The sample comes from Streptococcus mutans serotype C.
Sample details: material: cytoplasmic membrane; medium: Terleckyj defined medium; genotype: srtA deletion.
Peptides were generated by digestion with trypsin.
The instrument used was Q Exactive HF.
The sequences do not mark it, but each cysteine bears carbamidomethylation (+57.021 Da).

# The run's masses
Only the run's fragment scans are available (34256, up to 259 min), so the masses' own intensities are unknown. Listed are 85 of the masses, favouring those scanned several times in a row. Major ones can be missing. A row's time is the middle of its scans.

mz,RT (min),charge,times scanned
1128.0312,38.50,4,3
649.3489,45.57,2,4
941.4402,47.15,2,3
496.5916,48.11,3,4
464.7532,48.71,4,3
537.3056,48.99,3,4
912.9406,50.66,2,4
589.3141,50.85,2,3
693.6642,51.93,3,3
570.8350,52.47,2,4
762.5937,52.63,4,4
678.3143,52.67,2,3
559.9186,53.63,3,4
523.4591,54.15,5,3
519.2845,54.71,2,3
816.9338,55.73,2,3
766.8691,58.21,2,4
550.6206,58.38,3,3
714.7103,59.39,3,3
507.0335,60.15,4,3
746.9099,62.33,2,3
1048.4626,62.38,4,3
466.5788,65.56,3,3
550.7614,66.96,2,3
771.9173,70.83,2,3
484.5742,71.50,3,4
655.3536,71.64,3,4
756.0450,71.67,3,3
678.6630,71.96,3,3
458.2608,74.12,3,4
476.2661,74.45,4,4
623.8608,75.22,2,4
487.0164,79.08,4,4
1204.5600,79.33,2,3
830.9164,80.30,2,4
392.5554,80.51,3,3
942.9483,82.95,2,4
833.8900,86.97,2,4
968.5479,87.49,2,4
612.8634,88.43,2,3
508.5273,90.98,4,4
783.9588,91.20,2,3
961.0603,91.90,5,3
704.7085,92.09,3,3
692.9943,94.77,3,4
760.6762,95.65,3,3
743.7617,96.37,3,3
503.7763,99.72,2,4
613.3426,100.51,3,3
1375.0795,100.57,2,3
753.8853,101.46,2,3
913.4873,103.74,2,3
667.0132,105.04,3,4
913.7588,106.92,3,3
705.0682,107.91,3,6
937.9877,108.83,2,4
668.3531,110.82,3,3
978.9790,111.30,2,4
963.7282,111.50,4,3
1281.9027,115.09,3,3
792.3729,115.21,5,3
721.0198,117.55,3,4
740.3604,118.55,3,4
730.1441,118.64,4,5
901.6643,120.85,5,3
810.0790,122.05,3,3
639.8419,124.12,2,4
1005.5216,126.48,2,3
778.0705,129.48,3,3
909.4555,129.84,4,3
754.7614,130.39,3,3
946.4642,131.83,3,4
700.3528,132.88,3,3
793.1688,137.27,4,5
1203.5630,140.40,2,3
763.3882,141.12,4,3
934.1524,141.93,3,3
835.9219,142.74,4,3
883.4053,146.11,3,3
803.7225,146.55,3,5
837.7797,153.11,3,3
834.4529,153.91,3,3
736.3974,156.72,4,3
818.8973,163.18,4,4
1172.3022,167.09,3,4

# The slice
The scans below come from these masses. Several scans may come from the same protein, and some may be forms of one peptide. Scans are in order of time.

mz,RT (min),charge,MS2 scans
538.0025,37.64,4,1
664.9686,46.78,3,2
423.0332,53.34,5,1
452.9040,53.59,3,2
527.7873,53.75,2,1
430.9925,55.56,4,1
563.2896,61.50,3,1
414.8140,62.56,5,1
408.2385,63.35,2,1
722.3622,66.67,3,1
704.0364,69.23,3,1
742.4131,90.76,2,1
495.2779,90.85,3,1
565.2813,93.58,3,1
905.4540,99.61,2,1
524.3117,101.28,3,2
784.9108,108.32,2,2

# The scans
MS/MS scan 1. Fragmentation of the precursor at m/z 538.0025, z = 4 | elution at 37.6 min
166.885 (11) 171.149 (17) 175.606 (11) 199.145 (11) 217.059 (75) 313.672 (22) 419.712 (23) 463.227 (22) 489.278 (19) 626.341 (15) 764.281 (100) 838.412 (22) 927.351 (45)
Top candidate: RGMCGSDYVVVSPDHGGVTR (prob. 0.90)
Labelled peaks: 764.281 b7 | 927.351 b8 | 419.712 y8^2 | 463.227 y9^2 | 313.672 y6^2 | 838.412 y8 | 489.278 y5 | 171.149 int. VV-28 | 626.341 y6 | 199.145 int. VV

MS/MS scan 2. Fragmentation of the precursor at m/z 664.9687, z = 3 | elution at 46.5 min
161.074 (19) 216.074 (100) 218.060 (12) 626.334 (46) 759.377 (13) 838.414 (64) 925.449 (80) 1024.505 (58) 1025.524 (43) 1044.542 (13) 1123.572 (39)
Top candidate: GMCGSDYVVVSPDHGGVTR (prob. 0.90)
Labelled peaks: 925.449 y9 | 838.414 y8 | 1024.505 y10 | 626.334 y6 | 1123.572 y11 | 161.074 a2 | 218.060 int. CG

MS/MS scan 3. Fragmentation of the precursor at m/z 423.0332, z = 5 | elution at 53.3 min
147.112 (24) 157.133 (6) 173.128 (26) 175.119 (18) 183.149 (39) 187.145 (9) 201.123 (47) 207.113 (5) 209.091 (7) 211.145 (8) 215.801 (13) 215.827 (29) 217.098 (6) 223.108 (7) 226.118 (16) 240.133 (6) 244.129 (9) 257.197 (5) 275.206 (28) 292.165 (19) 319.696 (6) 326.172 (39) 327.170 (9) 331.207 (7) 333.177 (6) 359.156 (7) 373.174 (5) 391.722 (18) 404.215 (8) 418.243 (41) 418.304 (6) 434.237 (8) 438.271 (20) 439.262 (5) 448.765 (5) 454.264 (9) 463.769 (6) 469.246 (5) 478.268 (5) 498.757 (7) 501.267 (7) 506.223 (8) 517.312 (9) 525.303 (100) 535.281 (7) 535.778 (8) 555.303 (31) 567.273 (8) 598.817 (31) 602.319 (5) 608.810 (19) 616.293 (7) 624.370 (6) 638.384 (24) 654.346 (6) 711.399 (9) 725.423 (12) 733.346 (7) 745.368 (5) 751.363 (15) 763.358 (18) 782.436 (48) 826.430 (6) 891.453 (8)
Top candidate: FDKDSGLKPIDIGSISYKK (prob. 0.99)
Labelled peaks: 525.303 y4 | 782.436 y7 | 326.172 int. PID | 275.206 y2 | 147.112 y1 | 638.384 y5 | 438.271 y3 | 608.810 b11^2 | 391.722 y7^2 | 763.358 b7 | 725.423 y6 | 454.264 int. KPID | 506.223 b4 | 891.453 b8 | 359.156 int. DKD | 319.696 y5^2 | 257.197 y2-18 | 373.174 b7-18^2 | 439.262 y8-18^2

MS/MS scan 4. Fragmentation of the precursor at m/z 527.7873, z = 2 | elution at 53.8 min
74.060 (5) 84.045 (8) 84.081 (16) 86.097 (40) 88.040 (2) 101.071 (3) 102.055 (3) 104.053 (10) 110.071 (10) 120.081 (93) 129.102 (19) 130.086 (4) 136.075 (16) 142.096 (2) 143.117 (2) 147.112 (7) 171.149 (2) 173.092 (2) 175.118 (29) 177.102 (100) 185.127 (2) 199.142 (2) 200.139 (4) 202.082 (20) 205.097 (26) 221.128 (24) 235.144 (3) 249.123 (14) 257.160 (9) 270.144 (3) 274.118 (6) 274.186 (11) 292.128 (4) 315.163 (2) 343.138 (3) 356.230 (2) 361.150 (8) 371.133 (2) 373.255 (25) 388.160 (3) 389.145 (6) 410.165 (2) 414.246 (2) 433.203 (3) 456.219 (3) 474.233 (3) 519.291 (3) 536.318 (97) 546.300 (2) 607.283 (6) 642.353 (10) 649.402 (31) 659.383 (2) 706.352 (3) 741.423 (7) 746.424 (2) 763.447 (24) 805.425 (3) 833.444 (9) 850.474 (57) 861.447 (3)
Top candidate: GFSNIYVVR (prob. 0.99)
Labelled peaks: 177.102 a2 | 536.318 y4 | 120.081 imm(F) | 850.474 y7 | 86.097 imm(L/I) | 649.402 y5 | 175.118 y1 | 205.097 b2 | 373.255 y3 | 763.447 y6 | 202.082 int. SN | 136.075 imm(Y) | 274.186 y2 | 257.160 y2-17 | 833.444 y7-17 | 389.145 b4-17 | 274.118 b3-18 | 292.128 b3 | 519.291 y4-17 | 388.160 b4-18 | 746.424 y6-17 | 315.163 int. SNI | 356.230 y3-17 | 199.142 int. VV | 171.149 int. VV-28

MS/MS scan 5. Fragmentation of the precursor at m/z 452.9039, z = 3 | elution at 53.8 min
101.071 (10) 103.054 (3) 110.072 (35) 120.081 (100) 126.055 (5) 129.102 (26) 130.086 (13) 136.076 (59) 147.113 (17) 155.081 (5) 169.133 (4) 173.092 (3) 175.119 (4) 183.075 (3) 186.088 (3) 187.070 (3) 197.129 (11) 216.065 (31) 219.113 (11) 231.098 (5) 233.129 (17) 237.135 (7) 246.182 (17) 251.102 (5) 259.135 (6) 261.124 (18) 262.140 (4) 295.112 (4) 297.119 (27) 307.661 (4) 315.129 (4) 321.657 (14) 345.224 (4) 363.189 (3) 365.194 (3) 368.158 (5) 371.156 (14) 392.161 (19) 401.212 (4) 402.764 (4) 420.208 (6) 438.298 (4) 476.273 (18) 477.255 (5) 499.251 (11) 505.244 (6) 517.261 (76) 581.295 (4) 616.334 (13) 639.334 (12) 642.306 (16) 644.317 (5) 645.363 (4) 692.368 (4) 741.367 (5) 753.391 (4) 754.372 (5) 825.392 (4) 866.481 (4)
Top candidate: VPYMIHVPGTDK (prob. 0.99)
Labelled peaks: 517.261 y5 | 136.076 imm(Y) | 110.072 imm(H) | 129.102 y1-18 | 392.161 int. PYM | 147.113 y1 | 642.306 int. PYMIH | 371.156 int. PGTD | 130.086 y1-17 | 616.334 y6 | 499.251 y9^2 | 197.129 b2 | 259.135 y5^2 | 420.208 y4 | 741.367 b6 | 169.133 a2 | 866.481 y8 | 753.391 y7 | 262.140 y2 | 363.189 y3 | 173.092 y3-18^2

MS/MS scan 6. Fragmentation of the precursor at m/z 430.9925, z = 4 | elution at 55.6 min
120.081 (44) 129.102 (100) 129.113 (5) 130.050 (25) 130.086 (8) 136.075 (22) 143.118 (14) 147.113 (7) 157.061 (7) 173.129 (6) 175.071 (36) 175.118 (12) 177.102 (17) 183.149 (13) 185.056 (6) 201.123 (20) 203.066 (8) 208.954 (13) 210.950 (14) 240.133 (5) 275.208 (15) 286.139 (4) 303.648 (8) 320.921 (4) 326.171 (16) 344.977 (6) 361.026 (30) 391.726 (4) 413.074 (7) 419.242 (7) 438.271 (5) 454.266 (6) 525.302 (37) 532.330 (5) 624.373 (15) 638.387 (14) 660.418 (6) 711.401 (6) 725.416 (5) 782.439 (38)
Compared with scan 3, this peptide measures about 390.19 Da lighter. Recurring here: scan 3's y1, y2, y3, y4, y5, y6, y7 and y7^2.
Top candidate: DSGLKPIDIGSISYKK (prob. 0.99)
Labelled peaks: 129.102 y1-18 | 782.439 y7 | 525.302 y4 | 175.071 a2 | 136.075 imm(Y) | 326.171 int. PID | 275.208 y2 | 638.387 y5 | 203.066 b2 | 130.086 y1-17 | 147.113 y1 | 711.401 b7 | 454.266 int. KPID | 185.056 b2-18 | 438.271 y3 | 725.416 y6 | 391.726 y7^2 | 286.139 int. DIG

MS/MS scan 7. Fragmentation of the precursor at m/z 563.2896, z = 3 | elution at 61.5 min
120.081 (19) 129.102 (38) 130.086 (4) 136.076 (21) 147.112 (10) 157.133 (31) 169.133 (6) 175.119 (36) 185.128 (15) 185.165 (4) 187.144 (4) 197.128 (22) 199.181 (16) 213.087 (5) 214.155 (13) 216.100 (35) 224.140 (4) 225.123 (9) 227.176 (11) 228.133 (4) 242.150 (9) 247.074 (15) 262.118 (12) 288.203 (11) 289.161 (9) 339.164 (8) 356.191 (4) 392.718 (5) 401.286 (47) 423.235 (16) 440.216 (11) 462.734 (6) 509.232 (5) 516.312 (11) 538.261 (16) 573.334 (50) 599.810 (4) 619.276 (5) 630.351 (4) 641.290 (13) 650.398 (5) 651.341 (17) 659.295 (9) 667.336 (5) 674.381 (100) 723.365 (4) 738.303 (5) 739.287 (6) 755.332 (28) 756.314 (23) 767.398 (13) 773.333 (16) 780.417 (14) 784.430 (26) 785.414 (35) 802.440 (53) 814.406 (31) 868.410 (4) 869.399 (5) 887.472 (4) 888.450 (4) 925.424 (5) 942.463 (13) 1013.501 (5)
Top candidate: QLNTSDNIQTGDLLR (prob. 0.99)
Labelled peaks: 674.381 y6 | 802.440 y7 | 573.334 y5 | 401.286 y3 | 175.119 y1 | 785.414 y7-17 | 755.332 b7-18 | 784.430 y7-18 | 756.314 b7-17 | 773.333 b7 | 199.181 int. LL-28 | 641.290 b6-18 | 214.155 a2 | 440.216 b4-17 | 516.312 y4 | 288.203 y2 | 227.176 int. LL | 659.295 b6 | 242.150 b2 | 225.123 b2-17 | 339.164 b3-17 | 392.718 y7-18^2 | 869.399 b8-17 | 868.410 b8-18 | 224.140 b2-18 | 228.133 int. LN | 356.191 b3

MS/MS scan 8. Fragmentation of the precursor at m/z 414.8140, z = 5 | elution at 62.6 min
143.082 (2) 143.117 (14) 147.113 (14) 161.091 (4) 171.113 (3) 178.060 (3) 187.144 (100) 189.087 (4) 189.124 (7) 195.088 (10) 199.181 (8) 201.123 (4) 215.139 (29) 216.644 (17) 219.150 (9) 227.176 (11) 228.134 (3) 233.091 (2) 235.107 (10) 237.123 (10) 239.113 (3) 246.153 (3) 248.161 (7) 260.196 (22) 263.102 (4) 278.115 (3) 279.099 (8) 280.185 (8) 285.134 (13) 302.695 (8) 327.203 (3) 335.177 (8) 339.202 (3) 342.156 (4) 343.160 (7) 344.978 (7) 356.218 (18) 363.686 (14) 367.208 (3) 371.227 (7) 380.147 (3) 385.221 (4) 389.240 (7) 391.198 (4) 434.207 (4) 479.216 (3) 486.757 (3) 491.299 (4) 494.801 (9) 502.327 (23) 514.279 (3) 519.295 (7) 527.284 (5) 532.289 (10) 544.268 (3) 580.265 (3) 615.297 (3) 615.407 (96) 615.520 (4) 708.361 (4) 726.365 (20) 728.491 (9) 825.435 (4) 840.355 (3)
Top candidate: LKNYLSTYDFVGHFHTK (prob. 0.99)
Labelled peaks: 726.365 y6 | 363.686 y6^2 | 147.113 y1 | 532.289 y4 | 335.177 y5^2 | 519.295 b4 | 248.161 y2 | 825.435 y7 | 385.221 y3 | 491.299 a4 | 708.361 y6-18 | 339.202 b3-17 | 486.757 y8^2 | 367.208 y3-18 | 544.268 y9^2 | 514.279 y4-18

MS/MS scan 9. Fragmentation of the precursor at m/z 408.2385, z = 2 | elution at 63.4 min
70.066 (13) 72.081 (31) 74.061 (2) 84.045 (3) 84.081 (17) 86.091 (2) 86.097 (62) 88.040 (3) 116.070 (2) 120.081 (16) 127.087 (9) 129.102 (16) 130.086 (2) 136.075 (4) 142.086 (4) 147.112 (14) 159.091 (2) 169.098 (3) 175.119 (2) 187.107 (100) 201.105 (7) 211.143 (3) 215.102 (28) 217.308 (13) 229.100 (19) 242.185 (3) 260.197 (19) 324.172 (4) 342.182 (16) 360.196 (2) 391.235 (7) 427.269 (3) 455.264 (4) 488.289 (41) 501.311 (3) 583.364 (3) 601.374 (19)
Top candidate: DVLPMLK (prob. 0.99)
Labelled peaks: 187.107 a2 | 86.097 imm(L/I) | 488.289 y4 | 72.081 imm(V) | 215.102 b2 | 601.374 y5 | 260.197 y2 | 229.100 int. PM | 84.081 imm(K-17) | 342.182 int. LPM | 129.102 y1-18 | 147.112 y1 | 70.066 imm(P) | 201.105 int. PM-28 | 391.235 y3 | 455.264 int. LPML | 242.185 y2-18 | 88.040 a1 | 211.143 int. LP | 130.086 y1-17

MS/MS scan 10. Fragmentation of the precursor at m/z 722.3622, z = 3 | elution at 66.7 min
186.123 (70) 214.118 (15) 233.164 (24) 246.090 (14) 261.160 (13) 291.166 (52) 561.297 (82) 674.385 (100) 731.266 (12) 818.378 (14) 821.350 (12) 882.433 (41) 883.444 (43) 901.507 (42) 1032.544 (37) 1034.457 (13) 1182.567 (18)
Top candidate: NVNKM(ox)NTSEVMNIIGNVSGK (prob. 0.90)
Labelled peaks: 674.385 y7 | 561.297 y6 | 186.123 a2 | 291.166 y3 | 901.507 y9 | 1032.544 y10 | 214.118 b2 | 246.090 int. MN | 818.378 b7 | 1034.457 b9

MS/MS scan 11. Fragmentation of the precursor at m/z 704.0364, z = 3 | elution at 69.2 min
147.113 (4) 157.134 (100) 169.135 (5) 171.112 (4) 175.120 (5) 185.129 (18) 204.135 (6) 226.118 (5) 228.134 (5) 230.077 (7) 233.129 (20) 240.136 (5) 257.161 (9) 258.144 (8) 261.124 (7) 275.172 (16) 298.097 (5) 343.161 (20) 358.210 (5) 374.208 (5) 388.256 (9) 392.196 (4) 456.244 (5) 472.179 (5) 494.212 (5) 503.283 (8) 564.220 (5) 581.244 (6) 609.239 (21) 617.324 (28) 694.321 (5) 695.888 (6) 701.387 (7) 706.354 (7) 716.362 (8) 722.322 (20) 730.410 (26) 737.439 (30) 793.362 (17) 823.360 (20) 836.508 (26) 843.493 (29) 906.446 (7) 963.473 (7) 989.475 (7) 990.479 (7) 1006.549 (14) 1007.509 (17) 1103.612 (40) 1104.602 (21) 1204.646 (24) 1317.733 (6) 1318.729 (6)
Top candidate: AIDNNQHITPYLLNDIQK (prob. 0.99)
Labelled peaks: 157.134 a2 | 1103.612 y9 | 843.493 y7 | 617.324 y5 | 730.410 y6 | 1204.646 y10 | 343.161 int. IDN | 233.129 int. PY-28 | 185.129 b2 | 793.362 b7 | 275.172 y2 | 1006.549 y8 | 257.161 y2-18 | 388.256 y3 | 258.144 y2-17 | 716.362 int. PYLLND | 503.283 y4 | 261.124 int. PY | 990.479 b9-18 iso1 | 230.077 int. DN | 906.446 b8 | 989.475 b9-18 | 1318.729 y11 iso1 | 1317.733 y11 | 472.179 int. DNNQ | 456.244 int. LLND | 228.134 int. LN | 374.208 int. PYL | 494.212 int. NNQH | 147.113 y1

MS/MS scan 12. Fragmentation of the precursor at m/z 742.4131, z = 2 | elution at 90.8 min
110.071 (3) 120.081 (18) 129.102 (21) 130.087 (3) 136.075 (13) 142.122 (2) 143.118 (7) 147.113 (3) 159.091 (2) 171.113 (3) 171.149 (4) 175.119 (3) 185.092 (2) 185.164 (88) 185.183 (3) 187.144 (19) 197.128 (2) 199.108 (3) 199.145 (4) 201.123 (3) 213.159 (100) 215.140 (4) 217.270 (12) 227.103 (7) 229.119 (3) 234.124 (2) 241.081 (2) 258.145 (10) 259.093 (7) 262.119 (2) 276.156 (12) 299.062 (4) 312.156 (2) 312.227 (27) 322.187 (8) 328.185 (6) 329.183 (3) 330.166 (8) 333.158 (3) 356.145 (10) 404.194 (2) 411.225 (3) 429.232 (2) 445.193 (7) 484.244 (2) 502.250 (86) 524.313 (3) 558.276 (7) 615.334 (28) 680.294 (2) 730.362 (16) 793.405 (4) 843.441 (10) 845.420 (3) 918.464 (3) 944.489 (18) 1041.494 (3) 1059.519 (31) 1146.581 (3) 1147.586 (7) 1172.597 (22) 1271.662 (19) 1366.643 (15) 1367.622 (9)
Top candidate: LVVLDTIDLPEEK (prob. 0.99)
Labelled peaks: 213.159 b2 | 185.164 a2 | 502.250 y4 | 1059.519 y9 | 615.334 y5 | 312.227 b3 | 1172.597 y10 | 129.102 y1-18 | 187.144 int. TI-28 | 1271.662 y11 | 944.489 y8 | 730.362 y6 | 276.156 y2 | 356.145 int. PEE | 258.145 y2-18 | 843.441 y7 | 330.166 int. LDT | 445.193 int. DTID | 227.103 int. PE | 259.093 int. EE | 328.185 int. VLD | 215.140 int. TI | 199.145 int. VV | 171.149 int. VV-28 | 201.123 int. LD-28 | 1041.494 y9-18 | 147.113 y1 | 199.108 int. PE-28 | 130.087 y1-17 | 229.119 int. LD | 241.081 int. EE-18 | 484.244 y4-18 | 312.156 int. LDT-18 | 429.232 int. VLDT | 197.128 int. TI-18

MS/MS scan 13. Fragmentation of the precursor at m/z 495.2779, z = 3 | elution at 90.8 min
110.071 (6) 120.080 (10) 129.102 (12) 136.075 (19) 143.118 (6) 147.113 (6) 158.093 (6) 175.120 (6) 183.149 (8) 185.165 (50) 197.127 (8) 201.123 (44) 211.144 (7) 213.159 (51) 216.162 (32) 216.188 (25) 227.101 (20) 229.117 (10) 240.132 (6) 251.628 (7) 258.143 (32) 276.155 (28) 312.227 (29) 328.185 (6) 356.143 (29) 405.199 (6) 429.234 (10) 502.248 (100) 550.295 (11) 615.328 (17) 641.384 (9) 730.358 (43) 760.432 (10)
Same neutral mass as scan 12, at another charge and at about the same time. Shared peaks include that scan's b2, b3, y1, y2, y4, y5 and y6.
Top candidate: LVVLDTIDLPEEK (prob. 0.99)
Labelled peaks: 502.248 y4 | 213.159 b2 | 185.165 a2 | 201.123 int. LD-28 | 730.358 y6 | 258.143 y2-18 | 356.143 int. PEE | 312.227 b3 | 276.155 y2 | 227.101 int. PE | 615.328 y5 | 129.102 y1-18 | 229.117 int. LD | 429.234 int. VLDT | 641.384 b6 | 183.149 int. LP-28 | 211.144 int. LP | 251.628 y4^2 | 405.199 y3 | 328.185 int. VLD | 147.113 y1

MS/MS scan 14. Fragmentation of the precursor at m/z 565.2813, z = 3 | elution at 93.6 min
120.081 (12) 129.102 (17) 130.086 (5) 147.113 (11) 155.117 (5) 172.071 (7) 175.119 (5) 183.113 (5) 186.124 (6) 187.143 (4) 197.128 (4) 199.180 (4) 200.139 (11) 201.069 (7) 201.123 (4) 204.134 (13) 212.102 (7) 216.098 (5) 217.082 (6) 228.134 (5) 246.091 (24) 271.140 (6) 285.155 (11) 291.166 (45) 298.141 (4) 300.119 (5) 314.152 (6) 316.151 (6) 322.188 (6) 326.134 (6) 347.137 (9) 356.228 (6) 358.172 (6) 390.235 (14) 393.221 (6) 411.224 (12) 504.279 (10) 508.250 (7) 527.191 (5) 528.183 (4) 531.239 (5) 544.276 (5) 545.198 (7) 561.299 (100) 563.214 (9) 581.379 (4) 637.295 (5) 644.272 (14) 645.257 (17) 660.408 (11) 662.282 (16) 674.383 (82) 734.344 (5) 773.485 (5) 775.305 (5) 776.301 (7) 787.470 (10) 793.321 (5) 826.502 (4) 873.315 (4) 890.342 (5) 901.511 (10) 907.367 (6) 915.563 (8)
Against scan 10, this peptide measures about 471.24 Da lighter. The peaks in common include that scan's y3, y6, y7 and y9. Shifted by that mass: scan 10's b7 to 347.137 (b3 here), b9 to 563.214 (b5 here).
Top candidate: MNTSEVMNIIGNVSGK (prob. 0.99)
Labelled peaks: 561.299 y6 | 674.383 y7 | 291.166 y3 | 246.091 b2 | 129.102 y1-18 | 645.257 b6-17 | 662.282 b6 | 644.272 b6-18 | 390.235 y4 | 204.134 y2 | 200.139 int. NI-28 | 147.113 y1 | 285.155 int. IGN | 787.470 y8 | 901.511 y9 | 504.279 y5 | 563.214 b5 | 347.137 b3 | 172.071 int. GN | 545.198 b5-18 | 776.301 b7-17 | 186.124 y2-18 | 271.140 int. GNV | 907.367 b8 | 217.082 int. SE | 358.172 int. GNVS | 316.151 int. SEV | 216.098 int. NT | 130.086 y1-17 | 890.342 b8-17 | 793.321 b7 | 544.276 y6-17 | 775.305 b7-18 | 228.134 int. NI | 298.141 int. SEV-18

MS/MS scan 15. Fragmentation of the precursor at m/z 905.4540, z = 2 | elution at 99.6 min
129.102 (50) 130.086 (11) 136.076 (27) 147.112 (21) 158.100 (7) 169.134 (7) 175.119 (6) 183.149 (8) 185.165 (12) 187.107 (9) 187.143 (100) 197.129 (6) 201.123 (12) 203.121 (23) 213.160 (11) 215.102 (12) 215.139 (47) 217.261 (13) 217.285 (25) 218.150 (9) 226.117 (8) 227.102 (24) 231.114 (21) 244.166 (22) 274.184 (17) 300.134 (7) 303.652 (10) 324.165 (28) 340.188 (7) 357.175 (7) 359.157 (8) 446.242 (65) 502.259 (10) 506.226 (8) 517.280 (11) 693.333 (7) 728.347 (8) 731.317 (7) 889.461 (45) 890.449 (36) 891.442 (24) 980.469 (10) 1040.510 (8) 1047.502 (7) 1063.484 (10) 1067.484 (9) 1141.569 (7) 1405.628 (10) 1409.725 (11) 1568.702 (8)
Top candidate: no reliable match

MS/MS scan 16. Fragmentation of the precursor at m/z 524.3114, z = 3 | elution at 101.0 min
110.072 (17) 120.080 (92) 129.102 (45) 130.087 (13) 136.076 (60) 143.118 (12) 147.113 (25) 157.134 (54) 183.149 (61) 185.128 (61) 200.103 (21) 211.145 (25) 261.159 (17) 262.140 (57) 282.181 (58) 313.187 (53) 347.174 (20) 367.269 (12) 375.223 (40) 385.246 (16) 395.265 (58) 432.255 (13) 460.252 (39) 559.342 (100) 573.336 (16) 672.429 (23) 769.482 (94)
Top candidate: LAQFLQTPIAIIDK (prob. 0.99)
Labelled peaks: 559.342 y5 | 769.482 y7 | 120.080 imm(F) | 183.149 int. PI-28 | 185.128 b2 | 395.265 int. PIAI | 282.181 int. PIA | 262.140 y2 | 157.134 a2 | 313.187 b3 | 129.102 y1-18 | 375.223 y3 | 460.252 b4 | 147.113 y1 | 211.145 int. PI | 672.429 y6 | 200.103 int. AQ | 347.174 int. AQF | 261.159 int. FL | 385.246 y7^2 | 573.336 b5 | 130.087 y1-17

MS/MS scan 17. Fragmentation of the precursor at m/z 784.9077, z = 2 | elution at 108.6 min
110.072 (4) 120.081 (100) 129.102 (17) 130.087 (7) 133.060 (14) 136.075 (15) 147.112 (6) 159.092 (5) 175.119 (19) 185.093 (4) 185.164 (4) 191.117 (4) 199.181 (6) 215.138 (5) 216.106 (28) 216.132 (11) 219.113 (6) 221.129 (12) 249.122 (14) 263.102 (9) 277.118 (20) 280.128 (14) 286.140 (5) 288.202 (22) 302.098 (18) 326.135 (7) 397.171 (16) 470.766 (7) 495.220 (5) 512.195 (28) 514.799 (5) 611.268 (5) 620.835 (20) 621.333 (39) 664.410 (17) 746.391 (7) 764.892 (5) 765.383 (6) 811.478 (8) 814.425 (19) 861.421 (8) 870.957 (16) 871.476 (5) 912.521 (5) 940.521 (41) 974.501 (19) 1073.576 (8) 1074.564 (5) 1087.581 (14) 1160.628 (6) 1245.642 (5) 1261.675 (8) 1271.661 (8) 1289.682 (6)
Top candidate: RPLSPLFEFTTFN (prob. 0.99)
Labelled peaks: 120.081 imm(F) | 940.521 b8 | 664.410 b6 | 133.060 y1 | 280.128 y2 | 1087.581 b9 | 263.102 y2-17 | 811.478 b7 | 1271.661 b11-18 | 470.766 b8^2 | 1289.682 b11 | 912.521 a8

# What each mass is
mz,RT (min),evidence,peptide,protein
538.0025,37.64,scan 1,RGMCGSDYVVVSPDHGGVTR,prs1
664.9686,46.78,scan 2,GMCGSDYVVVSPDHGGVTR,prs1
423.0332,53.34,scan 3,FDKDSGLKPIDIGSISYKK,Sulfatase N-terminal domain-containing protein (Q8DUW6)
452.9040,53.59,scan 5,VPYMIHVPGTDK,Sulfatase N-terminal domain-containing protein (Q8DUW6)
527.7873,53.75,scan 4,GFSNIYVVR,Sulfatase N-terminal domain-containing protein (Q8DUW6)
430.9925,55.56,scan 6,DSGLKPIDIGSISYKK,Sulfatase N-terminal domain-containing protein (Q8DUW6)
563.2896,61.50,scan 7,QLNTSDNIQTGDLLR,Sulfatase N-terminal domain-containing protein (Q8DUW6)
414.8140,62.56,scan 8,LKNYLSTYDFVGHFHTK,rgpF
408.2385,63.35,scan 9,DVLPMLK,rgpF
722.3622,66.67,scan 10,NVNKM(ox)NTSEVMNIIGNVSGK,prs1
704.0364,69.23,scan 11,AIDNNQHITPYLLNDIQK,rgpF
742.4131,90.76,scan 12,LVVLDTIDLPEEK,prs1
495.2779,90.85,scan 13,LVVLDTIDLPEEK,prs1
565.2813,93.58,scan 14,MNTSEVMNIIGNVSGK,prs1
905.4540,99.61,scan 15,unknown,-
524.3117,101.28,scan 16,LAQFLQTPIAIIDK,prs1
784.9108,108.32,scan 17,RPLSPLFEFTTFN,prs1

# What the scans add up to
- Scans 1, 2, 10, 12, 13, 14, 16 and 17: 7 peptides of Ribose-phosphate pyrophosphokinase 1 (prs1, Q8DWM2). These scans cover residues 160-179, 183-196, 199-218, 273-285 and 310-322 of its 322 residues.
- Scans 3, 4, 5, 6 and 7: 5 peptides of Sulfatase N-terminal domain-containing protein (SMU_775c, Q8DUW6). These scans cover residues 191-199, 522-533 and 627-660 of its 717 residues.
- Scans 8, 9 and 11: 3 peptides of RgpFc protein (rgpF, Q8DUS1). These scans cover residues 226-243 and 349-372 of its 583 residues.